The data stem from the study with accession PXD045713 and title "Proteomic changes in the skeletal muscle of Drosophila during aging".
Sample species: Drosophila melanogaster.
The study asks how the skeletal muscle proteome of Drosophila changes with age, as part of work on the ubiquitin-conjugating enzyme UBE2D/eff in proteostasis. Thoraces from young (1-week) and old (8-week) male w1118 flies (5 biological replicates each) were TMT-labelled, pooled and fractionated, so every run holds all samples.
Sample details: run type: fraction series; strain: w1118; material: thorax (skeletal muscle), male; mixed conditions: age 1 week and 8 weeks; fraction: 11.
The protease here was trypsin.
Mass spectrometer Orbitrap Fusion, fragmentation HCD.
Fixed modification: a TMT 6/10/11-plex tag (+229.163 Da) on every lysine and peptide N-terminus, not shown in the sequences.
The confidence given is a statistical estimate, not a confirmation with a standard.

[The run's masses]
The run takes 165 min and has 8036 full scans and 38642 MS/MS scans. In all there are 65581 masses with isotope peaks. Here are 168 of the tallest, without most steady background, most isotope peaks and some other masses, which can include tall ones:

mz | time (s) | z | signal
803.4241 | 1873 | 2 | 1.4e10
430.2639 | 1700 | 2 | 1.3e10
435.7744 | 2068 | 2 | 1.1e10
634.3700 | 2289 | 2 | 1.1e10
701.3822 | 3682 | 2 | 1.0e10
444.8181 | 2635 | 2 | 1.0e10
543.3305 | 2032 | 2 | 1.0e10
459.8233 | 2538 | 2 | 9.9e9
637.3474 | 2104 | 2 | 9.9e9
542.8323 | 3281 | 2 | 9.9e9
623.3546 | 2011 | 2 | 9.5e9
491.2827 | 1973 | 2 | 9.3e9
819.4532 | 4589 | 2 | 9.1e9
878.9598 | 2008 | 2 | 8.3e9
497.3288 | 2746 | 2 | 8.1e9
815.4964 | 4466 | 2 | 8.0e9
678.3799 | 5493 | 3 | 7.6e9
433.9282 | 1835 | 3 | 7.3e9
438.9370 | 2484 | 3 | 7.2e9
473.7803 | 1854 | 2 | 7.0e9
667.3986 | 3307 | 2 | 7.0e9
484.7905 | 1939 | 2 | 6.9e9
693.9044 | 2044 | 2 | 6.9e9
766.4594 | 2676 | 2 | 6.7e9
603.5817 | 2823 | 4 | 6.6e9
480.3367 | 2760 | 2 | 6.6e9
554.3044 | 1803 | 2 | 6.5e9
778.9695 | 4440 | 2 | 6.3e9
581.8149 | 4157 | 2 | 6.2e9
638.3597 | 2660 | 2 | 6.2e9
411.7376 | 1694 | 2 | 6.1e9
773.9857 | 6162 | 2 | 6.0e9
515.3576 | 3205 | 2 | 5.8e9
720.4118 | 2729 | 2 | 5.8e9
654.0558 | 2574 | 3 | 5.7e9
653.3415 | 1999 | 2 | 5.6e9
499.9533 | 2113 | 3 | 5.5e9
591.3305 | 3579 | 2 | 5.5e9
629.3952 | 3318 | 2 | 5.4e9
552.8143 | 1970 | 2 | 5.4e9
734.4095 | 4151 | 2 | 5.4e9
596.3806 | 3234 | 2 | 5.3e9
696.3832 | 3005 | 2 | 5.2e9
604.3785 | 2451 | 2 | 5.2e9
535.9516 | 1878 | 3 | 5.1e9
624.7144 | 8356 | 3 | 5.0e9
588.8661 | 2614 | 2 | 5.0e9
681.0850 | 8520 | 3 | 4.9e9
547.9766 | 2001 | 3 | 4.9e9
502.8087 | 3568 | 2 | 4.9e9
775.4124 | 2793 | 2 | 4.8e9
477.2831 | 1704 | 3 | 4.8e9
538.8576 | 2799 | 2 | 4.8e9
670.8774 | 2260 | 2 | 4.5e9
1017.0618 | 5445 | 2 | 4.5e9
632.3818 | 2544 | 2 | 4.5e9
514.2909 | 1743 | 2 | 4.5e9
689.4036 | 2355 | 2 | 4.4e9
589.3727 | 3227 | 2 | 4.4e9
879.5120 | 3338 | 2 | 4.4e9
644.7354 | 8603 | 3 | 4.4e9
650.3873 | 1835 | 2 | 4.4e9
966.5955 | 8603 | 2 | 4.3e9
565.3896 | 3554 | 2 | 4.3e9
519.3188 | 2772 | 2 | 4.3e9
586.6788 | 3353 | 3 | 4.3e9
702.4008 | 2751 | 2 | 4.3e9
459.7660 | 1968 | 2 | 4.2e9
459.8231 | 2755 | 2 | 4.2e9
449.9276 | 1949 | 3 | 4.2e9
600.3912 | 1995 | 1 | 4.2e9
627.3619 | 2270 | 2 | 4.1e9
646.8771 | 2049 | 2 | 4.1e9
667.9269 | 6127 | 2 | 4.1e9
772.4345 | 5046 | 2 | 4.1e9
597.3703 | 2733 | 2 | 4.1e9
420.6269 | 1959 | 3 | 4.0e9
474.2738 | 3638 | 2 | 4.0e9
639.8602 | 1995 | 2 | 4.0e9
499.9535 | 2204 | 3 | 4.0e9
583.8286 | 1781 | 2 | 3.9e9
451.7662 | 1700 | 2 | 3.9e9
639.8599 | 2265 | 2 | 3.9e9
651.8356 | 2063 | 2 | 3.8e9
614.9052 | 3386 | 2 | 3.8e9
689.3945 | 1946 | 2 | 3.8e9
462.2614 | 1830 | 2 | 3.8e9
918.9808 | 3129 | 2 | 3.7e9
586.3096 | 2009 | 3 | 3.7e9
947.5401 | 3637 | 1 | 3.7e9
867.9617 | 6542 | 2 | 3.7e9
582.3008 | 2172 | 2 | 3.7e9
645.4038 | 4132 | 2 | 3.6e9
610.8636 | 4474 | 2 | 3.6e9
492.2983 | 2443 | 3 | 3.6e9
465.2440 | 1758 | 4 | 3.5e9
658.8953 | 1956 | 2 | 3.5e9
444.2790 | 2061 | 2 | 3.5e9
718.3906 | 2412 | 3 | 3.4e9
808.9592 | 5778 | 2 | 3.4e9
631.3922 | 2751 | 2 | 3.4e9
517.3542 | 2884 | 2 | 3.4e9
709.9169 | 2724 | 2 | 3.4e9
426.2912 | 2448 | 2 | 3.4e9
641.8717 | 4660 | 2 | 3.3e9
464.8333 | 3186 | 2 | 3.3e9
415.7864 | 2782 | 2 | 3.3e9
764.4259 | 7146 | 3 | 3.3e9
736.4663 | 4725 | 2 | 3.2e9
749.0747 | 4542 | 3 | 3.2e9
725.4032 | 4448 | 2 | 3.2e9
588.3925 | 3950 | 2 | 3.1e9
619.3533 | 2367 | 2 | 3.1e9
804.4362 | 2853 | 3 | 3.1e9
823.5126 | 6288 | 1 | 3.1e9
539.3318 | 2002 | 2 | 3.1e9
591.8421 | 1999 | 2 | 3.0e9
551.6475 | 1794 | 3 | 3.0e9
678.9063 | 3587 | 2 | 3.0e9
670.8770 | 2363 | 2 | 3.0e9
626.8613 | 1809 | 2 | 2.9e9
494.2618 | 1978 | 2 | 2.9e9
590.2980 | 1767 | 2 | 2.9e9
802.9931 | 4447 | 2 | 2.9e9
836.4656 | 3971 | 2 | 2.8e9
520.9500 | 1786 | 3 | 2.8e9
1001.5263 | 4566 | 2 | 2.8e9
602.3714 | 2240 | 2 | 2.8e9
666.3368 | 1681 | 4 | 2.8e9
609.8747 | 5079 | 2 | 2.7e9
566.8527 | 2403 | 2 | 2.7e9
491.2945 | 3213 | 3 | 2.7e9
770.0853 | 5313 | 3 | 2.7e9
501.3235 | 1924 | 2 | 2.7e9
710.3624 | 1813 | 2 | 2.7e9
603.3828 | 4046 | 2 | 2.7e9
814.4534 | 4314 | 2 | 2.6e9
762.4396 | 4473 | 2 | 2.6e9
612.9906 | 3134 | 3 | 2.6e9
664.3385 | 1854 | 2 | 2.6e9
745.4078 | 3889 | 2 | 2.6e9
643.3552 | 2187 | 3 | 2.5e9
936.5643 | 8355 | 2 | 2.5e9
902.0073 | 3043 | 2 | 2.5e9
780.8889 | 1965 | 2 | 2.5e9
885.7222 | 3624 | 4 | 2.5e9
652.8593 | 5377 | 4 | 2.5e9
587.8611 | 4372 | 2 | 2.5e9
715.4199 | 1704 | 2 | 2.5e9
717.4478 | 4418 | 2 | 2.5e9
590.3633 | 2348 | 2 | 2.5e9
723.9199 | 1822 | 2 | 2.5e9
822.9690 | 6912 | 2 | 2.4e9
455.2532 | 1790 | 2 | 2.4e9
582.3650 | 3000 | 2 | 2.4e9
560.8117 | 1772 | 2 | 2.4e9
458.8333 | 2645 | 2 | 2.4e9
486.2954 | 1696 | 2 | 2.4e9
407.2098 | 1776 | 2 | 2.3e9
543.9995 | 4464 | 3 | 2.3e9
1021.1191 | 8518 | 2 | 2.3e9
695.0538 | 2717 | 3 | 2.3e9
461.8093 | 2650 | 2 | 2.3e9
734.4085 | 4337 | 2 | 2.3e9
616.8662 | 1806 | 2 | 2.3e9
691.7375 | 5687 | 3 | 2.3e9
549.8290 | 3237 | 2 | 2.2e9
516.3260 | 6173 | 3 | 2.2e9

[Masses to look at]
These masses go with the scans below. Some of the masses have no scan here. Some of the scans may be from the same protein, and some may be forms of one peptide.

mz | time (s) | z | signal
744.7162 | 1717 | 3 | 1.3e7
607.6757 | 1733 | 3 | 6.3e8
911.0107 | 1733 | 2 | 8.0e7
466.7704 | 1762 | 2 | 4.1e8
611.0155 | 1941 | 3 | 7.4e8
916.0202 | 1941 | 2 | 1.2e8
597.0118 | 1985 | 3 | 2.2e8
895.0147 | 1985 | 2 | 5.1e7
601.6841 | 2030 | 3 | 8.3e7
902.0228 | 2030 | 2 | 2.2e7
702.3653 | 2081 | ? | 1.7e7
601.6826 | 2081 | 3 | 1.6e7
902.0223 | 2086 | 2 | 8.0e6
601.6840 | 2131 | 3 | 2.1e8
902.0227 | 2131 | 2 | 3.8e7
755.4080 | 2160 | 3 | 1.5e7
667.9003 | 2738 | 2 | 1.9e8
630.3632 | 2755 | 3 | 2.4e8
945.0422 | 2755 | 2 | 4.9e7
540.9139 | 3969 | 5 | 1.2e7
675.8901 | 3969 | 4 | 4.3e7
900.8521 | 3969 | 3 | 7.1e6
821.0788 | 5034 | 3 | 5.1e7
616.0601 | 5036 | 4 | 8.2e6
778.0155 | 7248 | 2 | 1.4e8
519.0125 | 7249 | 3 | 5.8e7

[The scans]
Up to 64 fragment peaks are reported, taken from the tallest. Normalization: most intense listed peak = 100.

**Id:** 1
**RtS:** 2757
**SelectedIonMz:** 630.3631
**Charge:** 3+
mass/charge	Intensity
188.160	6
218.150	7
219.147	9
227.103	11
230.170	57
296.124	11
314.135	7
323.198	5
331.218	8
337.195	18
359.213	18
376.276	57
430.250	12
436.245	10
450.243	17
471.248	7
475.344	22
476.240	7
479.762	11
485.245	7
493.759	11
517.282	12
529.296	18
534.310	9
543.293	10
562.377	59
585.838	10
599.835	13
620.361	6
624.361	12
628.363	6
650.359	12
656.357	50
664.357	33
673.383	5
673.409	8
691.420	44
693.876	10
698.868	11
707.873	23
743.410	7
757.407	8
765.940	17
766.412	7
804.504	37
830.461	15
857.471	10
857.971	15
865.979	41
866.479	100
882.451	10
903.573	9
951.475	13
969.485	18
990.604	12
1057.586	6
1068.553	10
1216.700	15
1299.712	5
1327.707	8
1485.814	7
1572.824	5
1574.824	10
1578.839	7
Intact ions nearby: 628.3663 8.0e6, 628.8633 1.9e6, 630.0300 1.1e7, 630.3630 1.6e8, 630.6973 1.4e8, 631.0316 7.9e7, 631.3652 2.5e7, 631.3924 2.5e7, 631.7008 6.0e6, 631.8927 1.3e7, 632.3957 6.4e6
Labelled peaks: [(376.28, "y1 +K"), (475.34, "y2 +V"), (562.38, "y3 +S"), (691.42, "y4 +E"), (804.50, "y5 +L"), (903.57, "y6 +V"), (990.60, "y7 +S"), (1216.70, "y9 +PE"), (765.94, "y12(2+) +ASR"), (359.21, "b1 +E"), (430.25, "b2 +A"), (517.28, "b3 +S"), (673.38, "b4 +R"), (337.20, "b4(2+)"), (450.24, "b6(2+) +PE"), (493.76, "b7(2+) +S"), (543.29, "b8(2+) +V"), (599.84, "b9(2+) +L"), (1327.71, "b10 +E"), (664.36, "b10(2+)"), (707.87, "b11(2+) +S"), (757.41, "b12(2+) +V"), (673.41, "y4-H2O"), (656.36, "b4-NH3"), (882.45, "b6-NH3"), (969.49, "b7-NH3"), (485.25, "b7-NH3(2+)"), (1068.55, "b8-NH3"), (698.87, "b11-H2O(2+)"), (331.22, "a1"), (1299.71, "a10"), (624.36, "p-H2O(3+)"), (227.10, "int(PE)"), (296.12, "int(PES-H2O)"), (314.14, "int(PES)"), (230.17, "cleaved tag")]
Best candidate: EASRPESVLESVK (99%)
From: Microtubule-associated protein futsch (futsch, Q9W596)

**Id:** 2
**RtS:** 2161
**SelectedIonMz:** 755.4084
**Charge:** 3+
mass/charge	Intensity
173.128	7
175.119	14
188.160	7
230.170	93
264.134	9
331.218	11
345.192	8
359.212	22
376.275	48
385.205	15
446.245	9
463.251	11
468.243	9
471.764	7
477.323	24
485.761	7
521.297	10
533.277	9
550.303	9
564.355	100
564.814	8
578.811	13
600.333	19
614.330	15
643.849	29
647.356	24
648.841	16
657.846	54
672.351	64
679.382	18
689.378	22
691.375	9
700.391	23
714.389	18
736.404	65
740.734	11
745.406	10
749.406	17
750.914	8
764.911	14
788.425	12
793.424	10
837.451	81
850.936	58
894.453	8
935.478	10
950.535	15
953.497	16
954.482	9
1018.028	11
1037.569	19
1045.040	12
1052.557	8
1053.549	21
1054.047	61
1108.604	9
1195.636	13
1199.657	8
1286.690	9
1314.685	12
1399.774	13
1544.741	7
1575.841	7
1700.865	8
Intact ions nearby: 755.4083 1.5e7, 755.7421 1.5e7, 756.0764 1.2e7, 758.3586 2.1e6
Labelled peaks: [(376.28, "y1 +K"), (477.32, "y2 +T"), (564.36, "y3 +S"), (679.38, "y4 +D"), (736.40, "y5 +G"), (837.45, "y6 +T"), (950.54, "y7 +I"), (1037.57, "y8 +S"), (1108.60, "y9 +A"), (1195.64, "y10 +S"), (691.38, "y12(2+) +SV"), (1575.84, "y14 +PP"), (788.43, "y14(2+)"), (359.21, "b1 +E"), (446.25, "b2 +S"), (533.28, "b3 +S"), (689.38, "b4 +R"), (345.19, "b4(2+)"), (485.76, "b7(2+) +PPS"), (578.81, "b9(2+) +VS"), (614.33, "b10(2+) +A"), (1314.69, "b11 +S"), (657.85, "b11(2+)"), (714.39, "b12(2+) +I"), (764.91, "b13(2+) +T"), (793.42, "b14(2+) +G"), (1700.87, "b15 +D"), (850.94, "b15(2+)"), (894.45, "b16(2+) +S"), (672.35, "b4-NH3"), (385.21, "b5-NH3(2+)"), (1052.56, "b8-NH3"), (648.84, "b11-H2O(2+)"), (331.22, "a1"), (1286.69, "a11"), (749.41, "p-H2O(3+)"), (468.24, "int(PPSVS)"), (230.17, "cleaved tag")]
Best candidate: ESSRPPSVSASITGDSTK (99%)
From: Microtubule-associated protein futsch (futsch, Q9W596)

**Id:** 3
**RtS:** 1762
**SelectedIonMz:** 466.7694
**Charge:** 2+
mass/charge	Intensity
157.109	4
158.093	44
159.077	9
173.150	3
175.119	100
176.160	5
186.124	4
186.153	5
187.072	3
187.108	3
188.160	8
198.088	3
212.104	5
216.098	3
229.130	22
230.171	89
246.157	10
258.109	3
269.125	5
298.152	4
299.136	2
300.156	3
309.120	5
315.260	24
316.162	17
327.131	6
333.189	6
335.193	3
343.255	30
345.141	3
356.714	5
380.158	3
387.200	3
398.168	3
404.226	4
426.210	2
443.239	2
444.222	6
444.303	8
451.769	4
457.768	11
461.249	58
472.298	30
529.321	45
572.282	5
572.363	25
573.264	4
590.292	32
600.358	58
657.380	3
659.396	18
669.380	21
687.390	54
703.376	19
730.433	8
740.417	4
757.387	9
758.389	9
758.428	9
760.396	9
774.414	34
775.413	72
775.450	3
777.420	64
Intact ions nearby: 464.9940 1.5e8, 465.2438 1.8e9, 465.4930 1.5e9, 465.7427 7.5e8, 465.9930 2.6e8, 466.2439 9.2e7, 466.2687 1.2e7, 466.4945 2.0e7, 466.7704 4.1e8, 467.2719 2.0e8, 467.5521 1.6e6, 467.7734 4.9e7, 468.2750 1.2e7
Labelled peaks: [(175.12, "y1 +R"), (246.16, "y2 +A"), (333.19, "y3 +S"), (404.23, "y4 +A"), (461.25, "y5 +G"), (590.29, "y6 +E"), (343.26, "b1 +L"), (472.30, "b2 +E"), (529.32, "b3 +G"), (600.36, "b4 +A"), (687.39, "b5 +S"), (758.43, "b6 +A"), (157.11, "y1-H2O"), (158.09, "y1-NH3"), (229.13, "y2-NH3"), (316.16, "y3-NH3"), (387.20, "y4-NH3"), (443.24, "y5-H2O"), (444.22, "y5-NH3"), (572.28, "y6-H2O"), (573.26, "y6-NH3"), (669.38, "b5-H2O"), (740.42, "b6-H2O"), (315.26, "a1"), (444.30, "a2"), (572.36, "a4"), (659.40, "a5"), (730.43, "a6"), (457.77, "p-H2O(2+)"), (159.08, "int(AS)"), (187.07, "int(EG)"), (198.09, "int(GAS-H2O)"), (216.10, "int(GAS)"), (258.11, "int(EGA)"), (345.14, "int(EGAS)"), (230.17, "cleaved tag")]
Best candidate: LEGASAR (90%)
From: Microtubule-associated protein futsch (futsch, Q9W596)

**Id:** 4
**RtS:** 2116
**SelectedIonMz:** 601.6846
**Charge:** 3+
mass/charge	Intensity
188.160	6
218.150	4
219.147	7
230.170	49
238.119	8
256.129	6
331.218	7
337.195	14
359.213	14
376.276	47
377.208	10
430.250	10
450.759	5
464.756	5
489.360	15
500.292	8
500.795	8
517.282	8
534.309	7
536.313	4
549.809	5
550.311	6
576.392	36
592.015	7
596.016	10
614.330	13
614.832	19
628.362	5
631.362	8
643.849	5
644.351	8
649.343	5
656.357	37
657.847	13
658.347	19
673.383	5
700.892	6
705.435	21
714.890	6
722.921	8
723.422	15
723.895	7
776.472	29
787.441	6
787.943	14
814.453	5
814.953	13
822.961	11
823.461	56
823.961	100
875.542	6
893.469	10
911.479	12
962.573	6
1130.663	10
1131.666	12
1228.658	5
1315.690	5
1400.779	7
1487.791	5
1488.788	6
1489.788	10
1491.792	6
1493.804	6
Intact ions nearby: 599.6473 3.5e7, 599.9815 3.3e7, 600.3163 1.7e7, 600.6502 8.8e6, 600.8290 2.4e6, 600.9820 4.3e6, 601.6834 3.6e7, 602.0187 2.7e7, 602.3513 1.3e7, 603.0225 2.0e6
Labelled peaks: [(376.28, "y1 +K"), (489.36, "y2 +I"), (576.39, "y3 +S"), (705.44, "y4 +E"), (776.47, "y5 +A"), (875.54, "y6 +V"), (962.57, "y7 +S"), (1130.66, "y9 +PA"), (722.92, "y12(2+) +ASR"), (359.21, "b1 +E"), (430.25, "b2 +A"), (517.28, "b3 +S"), (673.38, "b4 +R"), (337.20, "b4(2+)"), (464.76, "b7(2+) +PAS"), (549.81, "b9(2+) +VA"), (614.33, "b10(2+) +E"), (657.85, "b11(2+) +S"), (656.36, "b4-NH3"), (377.21, "b5-NH3(2+)"), (823.46, "b6-H2O"), (911.48, "b7-NH3"), (331.22, "a1"), (238.12, "int(PAS-H2O)"), (256.13, "int(PAS)"), (230.17, "cleaved tag"), (550.31, "b9(2+) isotope"), (614.83, "b10(2+) isotope"), (658.35, "b11(2+) isotope"), (1131.67, "y9 isotope")]
Best candidate: EASRPASVAESIK (99%)
From: Microtubule-associated protein futsch (futsch, Q9W596)

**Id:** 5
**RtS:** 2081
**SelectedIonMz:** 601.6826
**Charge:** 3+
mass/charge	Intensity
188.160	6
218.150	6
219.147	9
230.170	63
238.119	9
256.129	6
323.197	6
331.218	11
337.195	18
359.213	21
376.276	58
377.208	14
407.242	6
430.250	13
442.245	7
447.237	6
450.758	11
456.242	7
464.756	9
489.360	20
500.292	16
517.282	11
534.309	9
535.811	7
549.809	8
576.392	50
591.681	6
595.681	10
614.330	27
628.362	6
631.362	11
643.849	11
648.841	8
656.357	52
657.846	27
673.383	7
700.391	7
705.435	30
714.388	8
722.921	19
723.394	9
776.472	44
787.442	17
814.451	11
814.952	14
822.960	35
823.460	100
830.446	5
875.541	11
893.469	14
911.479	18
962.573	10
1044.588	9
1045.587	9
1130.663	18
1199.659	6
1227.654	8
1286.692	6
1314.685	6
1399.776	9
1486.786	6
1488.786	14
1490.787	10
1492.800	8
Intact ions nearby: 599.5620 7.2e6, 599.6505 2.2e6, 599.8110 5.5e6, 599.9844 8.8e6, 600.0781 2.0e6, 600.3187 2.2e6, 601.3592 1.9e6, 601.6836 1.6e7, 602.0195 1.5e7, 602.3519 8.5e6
The same precursor as scan 4. Shared peaks include scan 4's y2, y3, y4, y5, y6, y7, y9 and y12(2+).
Labelled peaks: [(376.28, "y1 +K"), (489.36, "y2 +I"), (576.39, "y3 +S"), (705.44, "y4 +E"), (776.47, "y5 +A"), (875.54, "y6 +V"), (962.57, "y7 +S"), (1130.66, "y9 +PA"), (722.92, "y12(2+) +ASR"), (359.21, "b1 +E"), (430.25, "b2 +A"), (517.28, "b3 +S"), (673.38, "b4 +R"), (337.20, "b4(2+)"), (464.76, "b7(2+) +PAS"), (549.81, "b9(2+) +VA"), (1227.65, "b10 +E"), (614.33, "b10(2+)"), (1314.69, "b11 +S"), (657.85, "b11(2+)"), (714.39, "b12(2+) +I"), (656.36, "b4-NH3"), (377.21, "b5-NH3(2+)"), (823.46, "b6-H2O"), (911.48, "b7-NH3"), (456.24, "b7-NH3(2+)"), (648.84, "b11-H2O(2+)"), (331.22, "a1"), (1199.66, "a10"), (1286.69, "a11"), (595.68, "p-H2O(3+)"), (238.12, "int(PAS-H2O)"), (256.13, "int(PAS)"), (230.17, "cleaved tag")]
Best candidate: EASRPASVAESIK (99%)
From: Microtubule-associated protein futsch (futsch, Q9W596)

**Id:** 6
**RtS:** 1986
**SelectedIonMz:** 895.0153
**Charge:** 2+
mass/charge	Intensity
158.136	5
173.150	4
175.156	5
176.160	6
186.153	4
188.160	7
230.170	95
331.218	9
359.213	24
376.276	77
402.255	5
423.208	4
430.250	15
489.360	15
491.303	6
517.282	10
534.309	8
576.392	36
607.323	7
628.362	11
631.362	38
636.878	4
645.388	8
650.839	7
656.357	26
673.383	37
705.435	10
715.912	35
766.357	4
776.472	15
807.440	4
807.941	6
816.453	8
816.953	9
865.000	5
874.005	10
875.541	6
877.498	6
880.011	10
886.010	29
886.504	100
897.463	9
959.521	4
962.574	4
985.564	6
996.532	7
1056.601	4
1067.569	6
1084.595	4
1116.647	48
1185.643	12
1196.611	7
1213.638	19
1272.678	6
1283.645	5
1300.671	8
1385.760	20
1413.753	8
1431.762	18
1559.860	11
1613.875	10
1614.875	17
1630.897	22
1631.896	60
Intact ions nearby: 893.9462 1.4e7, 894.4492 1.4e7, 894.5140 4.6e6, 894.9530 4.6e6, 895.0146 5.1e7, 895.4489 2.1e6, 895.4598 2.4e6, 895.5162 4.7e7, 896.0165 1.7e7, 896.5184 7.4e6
Labelled peaks: [(376.28, "y1 +K"), (489.36, "y2 +I"), (576.39, "y3 +S"), (705.44, "y4 +E"), (776.47, "y5 +A"), (875.54, "y6 +V"), (962.57, "y7 +S"), (1116.65, "y9 +PG"), (636.88, "y10(2+) +R"), (715.91, "y12(2+) +AS"), (359.21, "b1 +E"), (430.25, "b2 +A"), (517.28, "b3 +S"), (673.38, "b4 +R"), (1084.60, "b9"), (1213.64, "b10 +E"), (607.32, "b10(2+)"), (1300.67, "b11 +S"), (650.84, "b11(2+)"), (1413.75, "b12 +I"), (628.36, "y10-NH3(2+)"), (656.36, "b4-NH3"), (897.46, "b7-NH3"), (996.53, "b8-NH3"), (1067.57, "b9-NH3"), (1196.61, "b10-NH3"), (1283.65, "b11-NH3"), (331.22, "a1"), (402.26, "a2"), (645.39, "a4"), (1056.60, "a9"), (1185.64, "a10"), (1272.68, "a11"), (1385.76, "a12"), (886.01, "p-H2O(2+)"), (886.50, "p-NH3(2+)"), (230.17, "cleaved tag")]
Best candidate: EASRPGSVAESIK (99%)
From: Microtubule-associated protein futsch (futsch, Q9W596)

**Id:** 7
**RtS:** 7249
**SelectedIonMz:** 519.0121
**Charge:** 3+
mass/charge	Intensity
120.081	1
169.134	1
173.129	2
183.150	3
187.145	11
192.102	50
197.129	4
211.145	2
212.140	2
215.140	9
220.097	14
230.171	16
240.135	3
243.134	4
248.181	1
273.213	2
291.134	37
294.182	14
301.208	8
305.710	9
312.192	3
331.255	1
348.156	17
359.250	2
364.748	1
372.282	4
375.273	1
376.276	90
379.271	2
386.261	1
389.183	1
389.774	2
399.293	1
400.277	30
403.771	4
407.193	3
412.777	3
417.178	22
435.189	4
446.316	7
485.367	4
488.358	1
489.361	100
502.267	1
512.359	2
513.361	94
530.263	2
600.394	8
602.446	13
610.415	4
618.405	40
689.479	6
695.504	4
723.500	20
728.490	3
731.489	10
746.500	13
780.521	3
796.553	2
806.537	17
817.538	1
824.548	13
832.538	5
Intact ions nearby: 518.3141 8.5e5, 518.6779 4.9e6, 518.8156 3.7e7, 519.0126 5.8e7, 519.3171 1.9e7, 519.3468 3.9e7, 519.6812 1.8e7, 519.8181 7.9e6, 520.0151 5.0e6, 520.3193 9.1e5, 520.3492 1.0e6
Labelled peaks: [(376.28, "y1 +K"), (489.36, "y2 +L"), (618.41, "y3 +E"), (731.49, "y4 +I"), (832.54, "y5 +T"), (301.21, "b1 +A"), (400.28, "b2 +V"), (513.36, "b3 +L"), (610.42, "b4 +P"), (723.50, "b5 +L"), (824.55, "b6 +T"), (359.25, "y1-NH3"), (600.39, "y3-H2O"), (806.54, "b6-H2O"), (273.21, "a1"), (372.28, "a2"), (485.37, "a3"), (695.50, "a5"), (796.55, "a6"), (183.15, "int(LP-CO)"), (187.15, "int(LT-CO)"), (197.13, "int(LT-H2O)"), (211.15, "int(LP)"), (215.14, "int(LT)"), (243.13, "int(IE)"), (294.18, "int(PLT-H2O)"), (312.19, "int(PLT)"), (230.17, "cleaved tag")]
Best candidate: AVLPLTIELK (99%)
From: Microtubule-associated protein futsch (futsch, Q9W596)

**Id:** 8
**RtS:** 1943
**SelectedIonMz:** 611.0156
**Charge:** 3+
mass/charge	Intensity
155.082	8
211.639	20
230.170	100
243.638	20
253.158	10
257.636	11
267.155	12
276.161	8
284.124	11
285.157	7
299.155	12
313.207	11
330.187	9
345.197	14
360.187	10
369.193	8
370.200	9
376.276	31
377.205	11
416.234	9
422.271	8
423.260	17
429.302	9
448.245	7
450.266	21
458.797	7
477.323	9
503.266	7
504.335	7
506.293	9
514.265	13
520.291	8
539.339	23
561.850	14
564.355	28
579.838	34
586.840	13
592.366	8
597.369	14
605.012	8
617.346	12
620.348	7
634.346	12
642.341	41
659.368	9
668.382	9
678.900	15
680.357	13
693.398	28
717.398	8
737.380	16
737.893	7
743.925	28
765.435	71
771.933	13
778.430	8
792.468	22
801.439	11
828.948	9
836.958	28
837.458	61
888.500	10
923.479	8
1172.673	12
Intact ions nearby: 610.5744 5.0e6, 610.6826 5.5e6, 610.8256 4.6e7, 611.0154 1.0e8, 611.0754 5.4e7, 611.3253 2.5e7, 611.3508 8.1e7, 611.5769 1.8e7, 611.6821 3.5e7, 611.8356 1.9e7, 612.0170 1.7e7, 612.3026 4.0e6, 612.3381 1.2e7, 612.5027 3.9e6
Labelled peaks: [(376.28, "y1 +K"), (477.32, "y2 +T"), (564.36, "y3 +S"), (693.40, "y4 +E"), (792.47, "y5 +V"), (1172.67, "y9"), (586.84, "y9(2+)"), (743.93, "y12(2+) +ASR"), (345.20, "b1 +D"), (416.23, "b2 +A"), (503.27, "b3 +S"), (659.37, "b4 +R"), (330.19, "b4(2+)"), (520.29, "b8(2+)"), (634.35, "b10(2+) +VE"), (642.34, "b4-NH3"), (370.20, "b5-NH3(2+)"), (923.48, "b7-NH3"), (605.01, "p-H2O(3+)"), (230.17, "cleaved tag")]
Best candidate: DASRPPSVVESTK (99%)
From: Microtubule-associated protein futsch (futsch, Q9W596)

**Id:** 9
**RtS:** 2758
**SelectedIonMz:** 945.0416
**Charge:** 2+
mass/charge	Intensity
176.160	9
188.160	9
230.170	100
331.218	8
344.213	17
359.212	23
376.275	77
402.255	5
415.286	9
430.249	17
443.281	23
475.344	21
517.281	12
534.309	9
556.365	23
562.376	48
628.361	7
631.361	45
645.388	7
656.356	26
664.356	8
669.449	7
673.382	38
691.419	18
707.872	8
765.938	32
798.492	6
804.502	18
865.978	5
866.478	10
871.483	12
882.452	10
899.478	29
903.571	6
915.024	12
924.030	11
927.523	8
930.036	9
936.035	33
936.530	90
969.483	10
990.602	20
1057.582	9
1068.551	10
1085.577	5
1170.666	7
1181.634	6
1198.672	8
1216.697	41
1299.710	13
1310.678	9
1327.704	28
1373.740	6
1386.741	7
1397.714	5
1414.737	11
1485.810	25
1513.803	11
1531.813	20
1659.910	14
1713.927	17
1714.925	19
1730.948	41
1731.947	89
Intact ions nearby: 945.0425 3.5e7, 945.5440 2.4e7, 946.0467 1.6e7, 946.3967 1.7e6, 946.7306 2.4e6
Same neutral mass as scan 1, in a different charge state and at about the same time. Shared peaks include scan 1's y2, y3, y4, y5, y6, y7, y9 and y12(2+).
Labelled peaks: [(376.28, "y1 +K"), (475.34, "y2 +V"), (562.38, "y3 +S"), (691.42, "y4 +E"), (804.50, "y5 +L"), (903.57, "y6 +V"), (990.60, "y7 +S"), (1216.70, "y9 +PE"), (765.94, "y12(2+) +ASR"), (359.21, "b1 +E"), (430.25, "b2 +A"), (517.28, "b3 +S"), (673.38, "b4 +R"), (899.48, "b6 +PE"), (1085.58, "b8 +SV"), (1198.67, "b9 +L"), (1327.70, "b10 +E"), (664.36, "b10(2+)"), (1414.74, "b11 +S"), (707.87, "b11(2+)"), (1513.80, "b12 +V"), (443.28, "y6-H2O(2+)"), (656.36, "b4-NH3"), (882.45, "b6-NH3"), (969.48, "b7-NH3"), (1068.55, "b8-NH3"), (1181.63, "b9-NH3"), (1310.68, "b10-NH3"), (1397.71, "b11-NH3"), (331.22, "a1"), (402.26, "a2"), (645.39, "a4"), (871.48, "a6"), (1057.58, "a8"), (1170.67, "a9"), (1299.71, "a10"), (1386.74, "a11"), (1485.81, "a12"), (936.04, "p-H2O(2+)"), (936.53, "p-NH3(2+)"), (230.17, "cleaved tag")]
Best candidate: EASRPESVLESVK (99%)
From: Microtubule-associated protein futsch (futsch, Q9W596)

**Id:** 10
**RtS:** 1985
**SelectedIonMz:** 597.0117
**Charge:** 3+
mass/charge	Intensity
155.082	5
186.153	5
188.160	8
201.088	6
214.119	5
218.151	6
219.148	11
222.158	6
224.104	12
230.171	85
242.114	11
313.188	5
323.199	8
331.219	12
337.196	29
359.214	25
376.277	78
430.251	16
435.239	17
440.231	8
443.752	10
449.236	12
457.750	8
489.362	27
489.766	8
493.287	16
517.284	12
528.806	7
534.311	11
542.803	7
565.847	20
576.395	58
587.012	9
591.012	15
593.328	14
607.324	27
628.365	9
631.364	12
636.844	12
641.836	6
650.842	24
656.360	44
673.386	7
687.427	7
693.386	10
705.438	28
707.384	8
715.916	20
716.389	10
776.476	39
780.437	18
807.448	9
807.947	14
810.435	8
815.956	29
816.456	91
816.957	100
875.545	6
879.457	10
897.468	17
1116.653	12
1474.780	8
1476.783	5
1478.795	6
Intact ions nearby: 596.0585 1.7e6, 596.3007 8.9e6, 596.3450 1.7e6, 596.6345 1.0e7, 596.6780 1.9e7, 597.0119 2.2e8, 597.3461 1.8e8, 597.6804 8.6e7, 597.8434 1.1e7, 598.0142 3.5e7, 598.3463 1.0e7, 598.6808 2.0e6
Same neutral mass as scan 6, at another charge and at about the same time. The peaks in common include scan 6's y1, y2, y3, y4, y5, y6, y9 and y12(2+).
Labelled peaks: [(376.28, "y1 +K"), (489.36, "y2 +I"), (576.40, "y3 +S"), (705.44, "y4 +E"), (776.48, "y5 +A"), (875.55, "y6 +V"), (1116.65, "y9 +PGS"), (715.92, "y12(2+) +ASR"), (359.21, "b1 +E"), (430.25, "b2 +A"), (517.28, "b3 +S"), (673.39, "b4 +R"), (337.20, "b4(2+)"), (457.75, "b7(2+) +PGS"), (542.80, "b9(2+) +VA"), (607.32, "b10(2+) +E"), (650.84, "b11(2+) +S"), (707.38, "b12(2+) +I"), (687.43, "y4-H2O"), (628.37, "y10-NH3(2+)"), (656.36, "b4-NH3"), (810.44, "b6-NH3"), (897.47, "b7-NH3"), (449.24, "b7-NH3(2+)"), (641.84, "b11-H2O(2+)"), (331.22, "a1"), (591.01, "p-H2O(3+)"), (155.08, "int(PG)"), (201.09, "int(AE)"), (224.10, "int(PGS-H2O)"), (242.11, "int(PGS)"), (230.17, "cleaved tag")]
Best candidate: EASRPGSVAESIK (99%)
From: Microtubule-associated protein futsch (futsch, Q9W596)

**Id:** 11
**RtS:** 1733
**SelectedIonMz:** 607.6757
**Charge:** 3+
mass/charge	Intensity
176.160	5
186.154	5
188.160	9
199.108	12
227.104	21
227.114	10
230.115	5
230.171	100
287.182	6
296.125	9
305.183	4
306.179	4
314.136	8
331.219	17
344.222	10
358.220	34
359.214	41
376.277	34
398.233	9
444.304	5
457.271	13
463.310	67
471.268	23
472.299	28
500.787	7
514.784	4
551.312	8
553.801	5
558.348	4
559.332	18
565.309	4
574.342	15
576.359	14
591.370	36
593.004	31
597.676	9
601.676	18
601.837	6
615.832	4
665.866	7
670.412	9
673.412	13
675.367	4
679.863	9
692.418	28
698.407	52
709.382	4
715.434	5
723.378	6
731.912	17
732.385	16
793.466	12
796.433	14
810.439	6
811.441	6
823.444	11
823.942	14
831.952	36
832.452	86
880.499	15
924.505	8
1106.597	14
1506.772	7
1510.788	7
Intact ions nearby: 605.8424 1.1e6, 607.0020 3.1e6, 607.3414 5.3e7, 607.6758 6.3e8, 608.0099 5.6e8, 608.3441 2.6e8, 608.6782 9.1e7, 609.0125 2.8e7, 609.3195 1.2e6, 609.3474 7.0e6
Labelled peaks: [(376.28, "y1 +K"), (463.31, "y2 +S"), (591.37, "y3 +Q"), (692.42, "y4 +T"), (793.47, "y5 +T"), (880.50, "y6 +S"), (1106.60, "y8 +PE"), (553.80, "y8(2+)"), (675.37, "y10(2+) +SR"), (731.91, "y11(2+) +L"), (359.21, "b1 +E"), (472.30, "b2 +L"), (559.33, "b3 +S"), (715.43, "b4 +R"), (358.22, "b4(2+)"), (471.27, "b6(2+) +PE"), (514.78, "b7(2+) +S"), (565.31, "b8(2+) +T"), (615.83, "b9(2+) +T"), (679.86, "b10(2+) +Q"), (723.38, "b11(2+) +S"), (574.34, "y3-NH3"), (287.18, "y3-H2O(2+)"), (698.41, "b4-NH3"), (398.23, "b5-NH3(2+)"), (924.51, "b6-NH3"), (331.22, "a1"), (444.30, "a2"), (601.68, "p-H2O(3+)"), (199.11, "int(PE-CO)"), (227.10, "int(PE)"), (230.12, "int(TQ)"), (296.13, "int(PES-H2O)"), (314.14, "int(PES)"), (230.17, "cleaved tag")]
Best candidate: ELSRPESTTQSK (99%)
From: Microtubule-associated protein futsch (futsch, Q9W596)

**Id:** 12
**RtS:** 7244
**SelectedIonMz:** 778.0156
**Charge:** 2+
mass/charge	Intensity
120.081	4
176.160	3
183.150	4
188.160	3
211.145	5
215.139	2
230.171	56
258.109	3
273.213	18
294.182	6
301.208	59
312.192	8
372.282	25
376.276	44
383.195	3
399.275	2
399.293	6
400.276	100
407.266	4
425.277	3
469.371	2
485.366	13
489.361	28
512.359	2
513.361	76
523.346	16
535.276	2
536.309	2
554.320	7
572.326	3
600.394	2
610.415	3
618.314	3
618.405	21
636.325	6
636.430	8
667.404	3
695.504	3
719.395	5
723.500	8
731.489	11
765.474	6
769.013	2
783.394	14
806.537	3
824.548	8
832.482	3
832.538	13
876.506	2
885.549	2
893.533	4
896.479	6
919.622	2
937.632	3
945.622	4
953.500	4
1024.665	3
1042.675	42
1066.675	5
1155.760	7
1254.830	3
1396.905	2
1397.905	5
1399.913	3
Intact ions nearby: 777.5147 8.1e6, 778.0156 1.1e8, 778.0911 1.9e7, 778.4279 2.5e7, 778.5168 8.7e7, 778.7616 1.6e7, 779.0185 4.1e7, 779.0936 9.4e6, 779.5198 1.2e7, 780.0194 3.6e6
Same neutral mass as scan 7, at another charge and at about the same time. Recurring here: scan 7's b4, b5, b6, y1, y2, y3, y4 and y5.
Labelled peaks: [(376.28, "y1 +K"), (489.36, "y2 +L"), (618.41, "y3 +E"), (731.49, "y4 +I"), (832.54, "y5 +T"), (945.62, "y6 +L"), (1042.68, "y7 +P"), (1155.76, "y8 +L"), (1254.83, "y9 +V"), (301.21, "b1 +A"), (400.28, "b2 +V"), (513.36, "b3 +L"), (610.42, "b4 +P"), (723.50, "b5 +L"), (824.55, "b6 +T"), (937.63, "b7 +I"), (1066.68, "b8 +E"), (600.39, "y3-H2O"), (1024.67, "y7-H2O"), (806.54, "b6-H2O"), (919.62, "b7-H2O"), (273.21, "a1"), (372.28, "a2"), (485.37, "a3"), (695.50, "a5"), (769.01, "p-H2O(2+)"), (183.15, "int(LP-CO)"), (211.15, "int(LP)"), (215.14, "int(LT)"), (294.18, "int(PLT-H2O)"), (312.19, "int(PLT)"), (425.28, "int(LPLT)"), (554.32, "int(PLTIE)"), (667.40, "int(PLTIEL)"), (230.17, "cleaved tag")]
Best candidate: AVLPLTIELK (99%)
From: Microtubule-associated protein futsch (futsch, Q9W596)
Another precursor seems to contribute: M[Oxidation]SATFIGNSTAIQELFK, 3+, precursor 778.09. Ions: y2 523.35, b3 535.28, b4 636.33, y3 636.43, y4 765.47, b5 783.39, y5 893.53, b6 896.48, b7 953.50

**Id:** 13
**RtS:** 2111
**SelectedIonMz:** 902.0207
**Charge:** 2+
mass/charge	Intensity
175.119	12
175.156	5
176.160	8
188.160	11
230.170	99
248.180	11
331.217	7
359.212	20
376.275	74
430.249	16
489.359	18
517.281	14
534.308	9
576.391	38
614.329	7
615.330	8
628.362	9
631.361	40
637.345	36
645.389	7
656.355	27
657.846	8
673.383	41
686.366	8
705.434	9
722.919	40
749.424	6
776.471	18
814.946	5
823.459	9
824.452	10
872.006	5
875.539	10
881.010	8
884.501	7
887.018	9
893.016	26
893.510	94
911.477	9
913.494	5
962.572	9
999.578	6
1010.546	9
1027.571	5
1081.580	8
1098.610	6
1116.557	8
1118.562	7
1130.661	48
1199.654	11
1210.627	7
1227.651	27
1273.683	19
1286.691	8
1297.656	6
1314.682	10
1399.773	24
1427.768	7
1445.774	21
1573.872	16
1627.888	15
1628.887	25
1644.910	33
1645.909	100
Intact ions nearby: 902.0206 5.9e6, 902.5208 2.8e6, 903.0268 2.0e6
The same neutral mass as scan 5, in a different charge state and at about the same time. Recurring here: that scan's y2, y3, y4, y5, y6, y7, y9 and y12(2+).
Labelled peaks: [(376.28, "y1 +K"), (489.36, "y2 +I"), (576.39, "y3 +S"), (705.43, "y4 +E"), (776.47, "y5 +A"), (875.54, "y6 +V"), (962.57, "y7 +S"), (1130.66, "y9 +PA"), (722.92, "y12(2+) +ASR"), (359.21, "b1 +E"), (430.25, "b2 +A"), (517.28, "b3 +S"), (673.38, "b4 +R"), (1027.57, "b8"), (1098.61, "b9 +A"), (1227.65, "b10 +E"), (614.33, "b10(2+)"), (1314.68, "b11 +S"), (657.85, "b11(2+)"), (1427.77, "b12 +I"), (656.36, "b4-NH3"), (823.46, "b6-H2O"), (824.45, "b6-NH3"), (911.48, "b7-NH3"), (1010.55, "b8-NH3"), (1081.58, "b9-NH3"), (1210.63, "b10-NH3"), (1297.66, "b11-NH3"), (331.22, "a1"), (645.39, "a4"), (999.58, "a8"), (1199.65, "a10"), (1286.69, "a11"), (1399.77, "a12"), (893.02, "p-H2O(2+)"), (893.51, "p-NH3(2+)"), (230.17, "cleaved tag")]
Best candidate: EASRPASVAESIK (99%)
From: Microtubule-associated protein futsch (futsch, Q9W596)

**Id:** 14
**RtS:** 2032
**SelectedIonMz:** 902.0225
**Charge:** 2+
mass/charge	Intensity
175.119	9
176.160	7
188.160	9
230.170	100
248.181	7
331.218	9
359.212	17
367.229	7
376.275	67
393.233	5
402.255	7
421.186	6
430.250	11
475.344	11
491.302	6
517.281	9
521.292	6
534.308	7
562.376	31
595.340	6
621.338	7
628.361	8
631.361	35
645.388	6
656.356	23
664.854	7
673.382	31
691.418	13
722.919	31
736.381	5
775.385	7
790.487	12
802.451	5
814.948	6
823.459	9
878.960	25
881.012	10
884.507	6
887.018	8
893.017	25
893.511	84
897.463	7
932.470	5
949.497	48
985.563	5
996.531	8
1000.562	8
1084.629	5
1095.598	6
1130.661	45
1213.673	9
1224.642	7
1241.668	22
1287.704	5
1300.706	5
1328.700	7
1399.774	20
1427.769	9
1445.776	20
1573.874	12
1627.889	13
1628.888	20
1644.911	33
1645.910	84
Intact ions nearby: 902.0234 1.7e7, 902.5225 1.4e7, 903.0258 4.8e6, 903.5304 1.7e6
Labelled peaks: [(376.28, "y1 +K"), (475.34, "y2 +V"), (562.38, "y3 +S"), (691.42, "y4 +E"), (790.49, "y5 +V"), (1130.66, "y9"), (722.92, "y12(2+) +ASR"), (359.21, "b1 +E"), (430.25, "b2 +A"), (517.28, "b3 +S"), (673.38, "b4 +R"), (1241.67, "b10"), (621.34, "b10(2+)"), (1328.70, "b11 +S"), (664.85, "b11(2+)"), (1427.77, "b12 +V"), (656.36, "b4-NH3"), (897.46, "b7-NH3"), (996.53, "b8-NH3"), (1095.60, "b9-NH3"), (1224.64, "b10-NH3"), (331.22, "a1"), (402.26, "a2"), (645.39, "a4"), (1213.67, "a10"), (1300.71, "a11"), (1399.77, "a12"), (893.02, "p-H2O(2+)"), (893.51, "p-NH3(2+)"), (230.17, "cleaved tag")]
Best candidate: EASRPGSVVESVK (99%)
From: Microtubule-associated protein futsch (futsch, Q9W596)

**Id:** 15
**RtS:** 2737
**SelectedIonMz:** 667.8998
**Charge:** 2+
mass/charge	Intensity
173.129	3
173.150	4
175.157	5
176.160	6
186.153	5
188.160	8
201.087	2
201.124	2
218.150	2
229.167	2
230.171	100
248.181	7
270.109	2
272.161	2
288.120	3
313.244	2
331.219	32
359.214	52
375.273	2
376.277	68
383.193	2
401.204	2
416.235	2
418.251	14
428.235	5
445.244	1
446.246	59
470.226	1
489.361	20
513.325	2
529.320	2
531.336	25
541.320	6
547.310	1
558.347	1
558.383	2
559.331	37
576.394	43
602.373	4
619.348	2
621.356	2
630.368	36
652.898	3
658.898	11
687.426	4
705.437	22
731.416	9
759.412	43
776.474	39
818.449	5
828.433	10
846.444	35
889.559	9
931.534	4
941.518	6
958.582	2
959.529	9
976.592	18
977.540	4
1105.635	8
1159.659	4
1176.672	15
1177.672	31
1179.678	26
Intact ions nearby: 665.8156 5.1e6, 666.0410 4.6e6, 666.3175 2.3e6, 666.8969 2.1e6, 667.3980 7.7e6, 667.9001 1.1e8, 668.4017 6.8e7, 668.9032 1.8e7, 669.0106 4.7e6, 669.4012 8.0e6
Labelled peaks: [(376.28, "y1 +K"), (489.36, "y2 +L"), (576.39, "y3 +S"), (705.44, "y4 +E"), (776.47, "y5 +A"), (889.56, "y6 +I"), (976.59, "y7 +S"), (359.21, "b1 +E"), (446.25, "b2 +S"), (559.33, "b3 +I"), (630.37, "b4 +A"), (759.41, "b5 +E"), (846.44, "b6 +S"), (959.53, "b7 +L"), (558.38, "y3-H2O"), (687.43, "y4-H2O"), (958.58, "y7-H2O"), (428.24, "b2-H2O"), (541.32, "b3-H2O"), (828.43, "b6-H2O"), (941.52, "b7-H2O"), (331.22, "a1"), (418.25, "a2"), (531.34, "a3"), (602.37, "a4"), (731.42, "a5"), (818.45, "a6"), (931.53, "a7"), (658.90, "p-H2O(2+)"), (173.13, "int(SI-CO)"), (201.09, "int(AE)"), (201.12, "int(SI)"), (270.11, "int(AES-H2O)"), (272.16, "int(SIA)"), (288.12, "int(AES)"), (401.20, "int(SIAE)"), (230.17, "cleaved tag")]
Best candidate: ESIAESLK (35%) or ESLAESIK (30%) or ESIAESIK (30%)
I/L variants: identical fragment masses.
From: Microtubule-associated protein futsch (futsch, Q9W596)

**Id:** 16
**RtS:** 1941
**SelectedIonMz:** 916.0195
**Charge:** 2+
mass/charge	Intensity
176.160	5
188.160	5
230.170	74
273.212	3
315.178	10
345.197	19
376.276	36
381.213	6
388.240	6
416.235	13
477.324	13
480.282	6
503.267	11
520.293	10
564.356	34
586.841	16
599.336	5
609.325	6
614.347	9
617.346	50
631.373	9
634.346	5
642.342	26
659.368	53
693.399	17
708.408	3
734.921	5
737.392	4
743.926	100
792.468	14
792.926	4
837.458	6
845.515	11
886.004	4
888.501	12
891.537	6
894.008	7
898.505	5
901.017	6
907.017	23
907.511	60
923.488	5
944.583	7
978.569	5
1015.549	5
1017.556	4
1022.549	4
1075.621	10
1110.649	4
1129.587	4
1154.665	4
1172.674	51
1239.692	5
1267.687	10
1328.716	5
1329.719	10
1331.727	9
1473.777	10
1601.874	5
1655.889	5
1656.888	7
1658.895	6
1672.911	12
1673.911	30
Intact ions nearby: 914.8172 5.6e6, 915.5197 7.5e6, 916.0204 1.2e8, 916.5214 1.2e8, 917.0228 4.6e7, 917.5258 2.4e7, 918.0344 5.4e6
Same neutral mass as scan 8, in a different charge state and at about the same time. The peaks in common include scan 8's y1, y2, y3, y4, y5, y9, y9(2+) and y12(2+).
Labelled peaks: [(376.28, "y1 +K"), (477.32, "y2 +T"), (564.36, "y3 +S"), (693.40, "y4 +E"), (792.47, "y5 +V"), (891.54, "y6 +V"), (978.57, "y7 +S"), (1075.62, "y8 +P"), (1172.67, "y9 +P"), (586.84, "y9(2+)"), (708.41, "y11(2+) +SR"), (743.93, "y12(2+) +A"), (345.20, "b1 +D"), (416.24, "b2 +A"), (503.27, "b3 +S"), (659.37, "b4 +R"), (520.29, "b8(2+)"), (1267.69, "b10 +VE"), (634.35, "b10(2+)"), (1154.67, "y9-H2O"), (734.92, "y12-H2O(2+)"), (642.34, "b4-NH3"), (923.49, "b7-NH3"), (1022.55, "b8-NH3"), (388.24, "a2"), (631.37, "a4"), (1239.69, "a10"), (907.02, "p-H2O(2+)"), (907.51, "p-NH3(2+)"), (315.18, "int(ASR)"), (381.21, "int(PPSV)"), (480.28, "int(PPSVV)"), (609.33, "int(PPSVVE)"), (230.17, "cleaved tag")]
Best candidate: DASRPPSVVESTK (99%)
From: Microtubule-associated protein futsch (futsch, Q9W596)

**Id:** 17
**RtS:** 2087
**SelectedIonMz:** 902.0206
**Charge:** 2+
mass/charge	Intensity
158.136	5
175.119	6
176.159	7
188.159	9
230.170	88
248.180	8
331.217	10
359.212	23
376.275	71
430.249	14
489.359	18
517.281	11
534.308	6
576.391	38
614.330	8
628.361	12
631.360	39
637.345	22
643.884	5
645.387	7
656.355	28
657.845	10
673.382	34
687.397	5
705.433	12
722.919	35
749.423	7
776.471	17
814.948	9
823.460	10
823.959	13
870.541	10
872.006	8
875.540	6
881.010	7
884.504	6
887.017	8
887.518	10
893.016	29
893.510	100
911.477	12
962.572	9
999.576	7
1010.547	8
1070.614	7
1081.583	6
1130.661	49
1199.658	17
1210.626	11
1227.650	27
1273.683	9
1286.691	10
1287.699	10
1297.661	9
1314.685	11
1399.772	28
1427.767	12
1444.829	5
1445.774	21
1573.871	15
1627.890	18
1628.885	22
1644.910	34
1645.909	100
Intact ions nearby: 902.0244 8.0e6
The same precursor as scan 13 and at about the same time. Recurring here: that scan's y2, y3, y4, y5, y6, y7, y9 and y12(2+).
Labelled peaks: [(376.28, "y1 +K"), (489.36, "y2 +I"), (576.39, "y3 +S"), (705.43, "y4 +E"), (776.47, "y5 +A"), (875.54, "y6 +V"), (962.57, "y7 +S"), (1130.66, "y9 +PA"), (643.88, "y10(2+) +R"), (687.40, "y11(2+) +S"), (1444.83, "y12 +A"), (722.92, "y12(2+)"), (359.21, "b1 +E"), (430.25, "b2 +A"), (517.28, "b3 +S"), (673.38, "b4 +R"), (1227.65, "b10"), (614.33, "b10(2+)"), (1314.69, "b11 +S"), (657.85, "b11(2+)"), (1427.77, "b12 +I"), (656.36, "b4-NH3"), (823.46, "b6-H2O"), (911.48, "b7-NH3"), (1010.55, "b8-NH3"), (1081.58, "b9-NH3"), (1210.63, "b10-NH3"), (1297.66, "b11-NH3"), (331.22, "a1"), (645.39, "a4"), (1199.66, "a10"), (1286.69, "a11"), (1399.77, "a12"), (893.02, "p-H2O(2+)"), (893.51, "p-NH3(2+)"), (230.17, "cleaved tag"), (1287.70, "a11 isotope")]
Best candidate: EASRPASVAESIK (99%)
From: Microtubule-associated protein futsch (futsch, Q9W596)

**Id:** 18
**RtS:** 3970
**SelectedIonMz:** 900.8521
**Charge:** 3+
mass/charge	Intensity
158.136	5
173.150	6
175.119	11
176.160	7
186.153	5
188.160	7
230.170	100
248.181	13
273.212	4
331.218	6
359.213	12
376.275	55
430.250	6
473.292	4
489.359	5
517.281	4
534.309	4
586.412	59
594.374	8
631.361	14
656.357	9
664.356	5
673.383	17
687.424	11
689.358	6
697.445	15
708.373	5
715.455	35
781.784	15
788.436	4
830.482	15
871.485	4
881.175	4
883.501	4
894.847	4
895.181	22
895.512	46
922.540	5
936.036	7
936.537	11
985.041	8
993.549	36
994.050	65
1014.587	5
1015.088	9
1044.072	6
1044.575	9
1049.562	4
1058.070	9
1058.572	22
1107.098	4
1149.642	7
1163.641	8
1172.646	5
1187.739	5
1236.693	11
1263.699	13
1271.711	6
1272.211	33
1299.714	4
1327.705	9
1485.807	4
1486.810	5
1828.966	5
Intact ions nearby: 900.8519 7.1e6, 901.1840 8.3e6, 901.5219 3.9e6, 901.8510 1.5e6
Against scan 9, this peptide measures about 811.47 Da heavier. The peaks in common include that scan's b1, b2, b3, b4, b10, b10(2+) and y1.
Labelled peaks: [(376.28, "y1 +K"), (489.36, "y2 +I"), (586.41, "y3 +P"), (715.46, "y4 +E"), (830.48, "y5 +D"), (1187.74, "y6 +K"), (594.37, "y6(2+)"), (687.42, "y8(2+) +SV"), (1014.59, "y14(2+)"), (359.21, "b1 +E"), (430.25, "b2 +A"), (517.28, "b3 +S"), (673.38, "b4 +R"), (1327.71, "b10"), (664.36, "b10(2+)"), (936.04, "b13(2+) +SVK"), (993.55, "b14(2+) +D"), (1058.07, "b15(2+) +E"), (697.45, "y4-H2O"), (656.36, "b4-NH3"), (985.04, "b14-NH3(2+)"), (1049.56, "b15-NH3(2+)"), (331.22, "a1"), (1299.71, "a10"), (894.85, "p-H2O(3+)"), (895.18, "p-NH3(3+)"), (473.29, "int(KD)"), (230.17, "cleaved tag"), (895.51, "p-NH3(3+) isotope"), (936.54, "b13(2+) isotope"), (994.05, "b14(2+) isotope"), (1015.09, "y14(2+) isotope"), (1058.57, "b15(2+) isotope")]
Best candidate: EASRPESVLESVKDEPIK (99%)
From: Microtubule-associated protein futsch (futsch, Q9W596)

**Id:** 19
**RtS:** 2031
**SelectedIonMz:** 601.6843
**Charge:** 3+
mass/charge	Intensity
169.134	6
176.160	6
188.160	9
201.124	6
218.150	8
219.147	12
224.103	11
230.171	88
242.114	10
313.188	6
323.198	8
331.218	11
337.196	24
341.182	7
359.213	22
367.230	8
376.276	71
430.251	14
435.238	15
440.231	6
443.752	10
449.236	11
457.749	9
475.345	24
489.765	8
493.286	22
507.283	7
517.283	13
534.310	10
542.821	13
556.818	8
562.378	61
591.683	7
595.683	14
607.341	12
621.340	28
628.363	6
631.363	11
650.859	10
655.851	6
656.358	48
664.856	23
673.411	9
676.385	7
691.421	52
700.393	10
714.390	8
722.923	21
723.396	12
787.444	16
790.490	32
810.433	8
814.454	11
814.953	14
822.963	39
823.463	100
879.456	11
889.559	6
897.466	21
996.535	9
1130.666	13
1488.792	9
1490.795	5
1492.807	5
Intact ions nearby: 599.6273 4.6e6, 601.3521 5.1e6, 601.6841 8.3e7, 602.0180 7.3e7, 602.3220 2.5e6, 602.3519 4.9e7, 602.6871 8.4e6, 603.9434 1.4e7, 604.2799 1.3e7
Same neutral mass as scan 14, in a different charge state and at about the same time. The peaks in common include that scan's b11(2+), y1, y2, y3, y4, y5, y9 and y12(2+).
Labelled peaks: [(376.28, "y1 +K"), (475.35, "y2 +V"), (562.38, "y3 +S"), (691.42, "y4 +E"), (790.49, "y5 +V"), (889.56, "y6 +V"), (1130.67, "y9 +PGS"), (722.92, "y12(2+) +ASR"), (359.21, "b1 +E"), (430.25, "b2 +A"), (517.28, "b3 +S"), (337.20, "b4(2+) +R"), (457.75, "b7(2+) +PGS"), (507.28, "b8(2+) +V"), (556.82, "b9(2+) +V"), (621.34, "b10(2+) +E"), (664.86, "b11(2+) +S"), (714.39, "b12(2+) +V"), (673.41, "y4-H2O"), (656.36, "b4-NH3"), (810.43, "b6-NH3"), (897.47, "b7-NH3"), (449.24, "b7-NH3(2+)"), (996.54, "b8-NH3"), (655.85, "b11-H2O(2+)"), (331.22, "a1"), (595.68, "p-H2O(3+)"), (224.10, "int(PGS-H2O)"), (242.11, "int(PGS)"), (341.18, "int(PGSV)"), (230.17, "cleaved tag")]
Best candidate: EASRPGSVVESVK (99%)
From: Microtubule-associated protein futsch (futsch, Q9W596)

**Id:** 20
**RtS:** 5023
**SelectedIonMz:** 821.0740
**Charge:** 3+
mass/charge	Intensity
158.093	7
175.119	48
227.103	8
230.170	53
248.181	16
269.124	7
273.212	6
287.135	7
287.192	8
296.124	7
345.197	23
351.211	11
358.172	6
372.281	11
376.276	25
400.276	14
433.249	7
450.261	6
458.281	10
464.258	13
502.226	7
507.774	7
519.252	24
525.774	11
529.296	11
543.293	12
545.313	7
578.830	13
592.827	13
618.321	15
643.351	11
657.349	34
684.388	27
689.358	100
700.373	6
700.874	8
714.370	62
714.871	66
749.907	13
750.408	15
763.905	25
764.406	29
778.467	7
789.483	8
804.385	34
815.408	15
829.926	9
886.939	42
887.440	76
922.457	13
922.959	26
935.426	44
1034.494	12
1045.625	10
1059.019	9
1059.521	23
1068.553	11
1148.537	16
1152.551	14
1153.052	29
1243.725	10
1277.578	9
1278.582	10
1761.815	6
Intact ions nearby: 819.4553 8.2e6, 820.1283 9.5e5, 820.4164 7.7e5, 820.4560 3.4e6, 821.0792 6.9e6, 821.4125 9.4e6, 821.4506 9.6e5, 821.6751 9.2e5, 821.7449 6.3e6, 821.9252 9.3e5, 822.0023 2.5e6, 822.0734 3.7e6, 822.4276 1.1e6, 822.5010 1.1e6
Labelled peaks: [(175.12, "y1 +R"), (519.25, "y5"), (618.32, "y6 +V"), (689.36, "y7 +A"), (804.39, "y8 +D"), (935.43, "y9 +M"), (1034.49, "y10 +V"), (1148.54, "y11 +N"), (1277.58, "y12 +E"), (1059.02, "y20(2+)"), (345.20, "b1 +D"), (458.28, "b2 +I"), (545.31, "b3 +S"), (351.21, "b4(2+) +R"), (464.26, "b6(2+) +PE"), (507.77, "b7(2+) +S"), (543.29, "b8(2+) +A"), (592.83, "b9(2+) +V"), (657.35, "b10(2+) +E"), (714.37, "b11(2+) +N"), (763.91, "b12(2+) +V"), (886.94, "b14(2+) +MD"), (922.46, "b15(2+) +A"), (158.09, "y1-NH3"), (287.14, "y2-NH3"), (358.17, "y3-NH3"), (502.23, "y5-NH3"), (684.39, "b4-NH3"), (1068.55, "b8-NH3"), (815.41, "p-NH3(3+)"), (227.10, "int(PE)"), (230.17, "cleaved tag"), (714.87, "b11(2+) isotope"), (764.41, "b12(2+) isotope"), (887.44, "b14(2+) isotope"), (922.96, "b15(2+) isotope"), (1278.58, "y12 isotope")]
Best candidate: DISRPESAVENVMDAVGSAER (99%)
From: Microtubule-associated protein futsch (futsch, Q9W596)

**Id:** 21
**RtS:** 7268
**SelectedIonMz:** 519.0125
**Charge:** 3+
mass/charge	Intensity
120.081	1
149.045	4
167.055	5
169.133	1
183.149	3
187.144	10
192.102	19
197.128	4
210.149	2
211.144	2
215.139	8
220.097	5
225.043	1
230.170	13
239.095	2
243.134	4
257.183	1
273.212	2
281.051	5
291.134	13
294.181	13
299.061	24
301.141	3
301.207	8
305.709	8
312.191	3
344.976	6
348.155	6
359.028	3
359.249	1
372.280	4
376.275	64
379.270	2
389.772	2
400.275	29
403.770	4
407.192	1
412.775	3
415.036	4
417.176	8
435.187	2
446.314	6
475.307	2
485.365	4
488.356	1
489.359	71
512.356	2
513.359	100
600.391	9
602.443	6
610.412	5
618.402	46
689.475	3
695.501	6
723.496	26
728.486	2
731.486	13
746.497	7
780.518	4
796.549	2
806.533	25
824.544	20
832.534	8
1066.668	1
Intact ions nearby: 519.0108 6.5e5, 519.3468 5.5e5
The same neutral mass as scan 12, at another charge and at about the same time. The peaks in common include scan 12's b5, b6, b8, y1, y2, y3, y4 and y5.
Labelled peaks: [(376.28, "y1 +K"), (489.36, "y2 +L"), (618.40, "y3 +E"), (731.49, "y4 +I"), (832.53, "y5 +T"), (301.21, "b1 +A"), (400.28, "b2 +V"), (513.36, "b3 +L"), (610.41, "b4 +P"), (723.50, "b5 +L"), (824.54, "b6 +T"), (1066.67, "b8 +IE"), (359.25, "y1-NH3"), (600.39, "y3-H2O"), (806.53, "b6-H2O"), (273.21, "a1"), (372.28, "a2"), (485.37, "a3"), (695.50, "a5"), (796.55, "a6"), (183.15, "int(LP-CO)"), (187.14, "int(LT-CO)"), (197.13, "int(LT-H2O)"), (211.14, "int(LP)"), (215.14, "int(LT)"), (243.13, "int(IE)"), (294.18, "int(PLT-H2O)"), (312.19, "int(PLT)"), (230.17, "cleaved tag")]
Best candidate: AVLPLTIELK (99%)
From: Microtubule-associated protein futsch (futsch, Q9W596)

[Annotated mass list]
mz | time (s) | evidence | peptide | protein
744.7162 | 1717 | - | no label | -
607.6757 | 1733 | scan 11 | ELSRPESTTQSK | futsch
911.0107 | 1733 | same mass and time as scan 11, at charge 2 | ELSRPESTTQSK | futsch
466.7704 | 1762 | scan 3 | LEGASAR | futsch
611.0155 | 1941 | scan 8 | DASRPPSVVESTK | futsch
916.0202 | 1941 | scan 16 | DASRPPSVVESTK | futsch
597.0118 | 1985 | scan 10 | EASRPGSVAESIK | futsch
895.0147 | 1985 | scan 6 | EASRPGSVAESIK | futsch
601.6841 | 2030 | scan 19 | EASRPGSVVESVK | futsch
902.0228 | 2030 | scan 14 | EASRPGSVVESVK | futsch
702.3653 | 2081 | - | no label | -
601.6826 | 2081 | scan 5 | EASRPASVAESIK | futsch
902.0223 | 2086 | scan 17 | EASRPASVAESIK | futsch
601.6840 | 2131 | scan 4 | EASRPASVAESIK | futsch
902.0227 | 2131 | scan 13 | EASRPASVAESIK | futsch
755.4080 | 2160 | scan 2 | ESSRPPSVSASITGDSTK | futsch
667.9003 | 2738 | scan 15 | ESIAESLK (I or L uncertain) | futsch
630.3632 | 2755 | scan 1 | EASRPESVLESVK | futsch
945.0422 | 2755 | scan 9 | EASRPESVLESVK | futsch
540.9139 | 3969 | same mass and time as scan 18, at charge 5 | EASRPESVLESVKDEPIK | futsch
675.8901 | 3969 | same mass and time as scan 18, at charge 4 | EASRPESVLESVKDEPIK | futsch
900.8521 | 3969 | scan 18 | EASRPESVLESVKDEPIK | futsch
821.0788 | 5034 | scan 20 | DISRPESAVENVMDAVGSAER | futsch
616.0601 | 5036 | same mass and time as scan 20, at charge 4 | DISRPESAVENVMDAVGSAER | futsch
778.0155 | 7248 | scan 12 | AVLPLTIELK | futsch
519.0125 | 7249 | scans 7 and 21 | AVLPLTIELK | futsch

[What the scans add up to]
- Scans 1, 2, 3, 4, 5, 6, 7, 8, 9, 10, 11, 12, 13, 14, 15, 16, 17, 18, 19, 20 and 21: 12 peptides of Microtubule-associated protein futsch (futsch, Q9W596). These scans cover residues 1091-1097, 1607-1614, 1669-1681, 1738-1755, 1785-1805, 2004-2015, 2068-2080, 2549-2561, 2818-2827, 2912-2924 and 2952-2969 of its 5495 residues.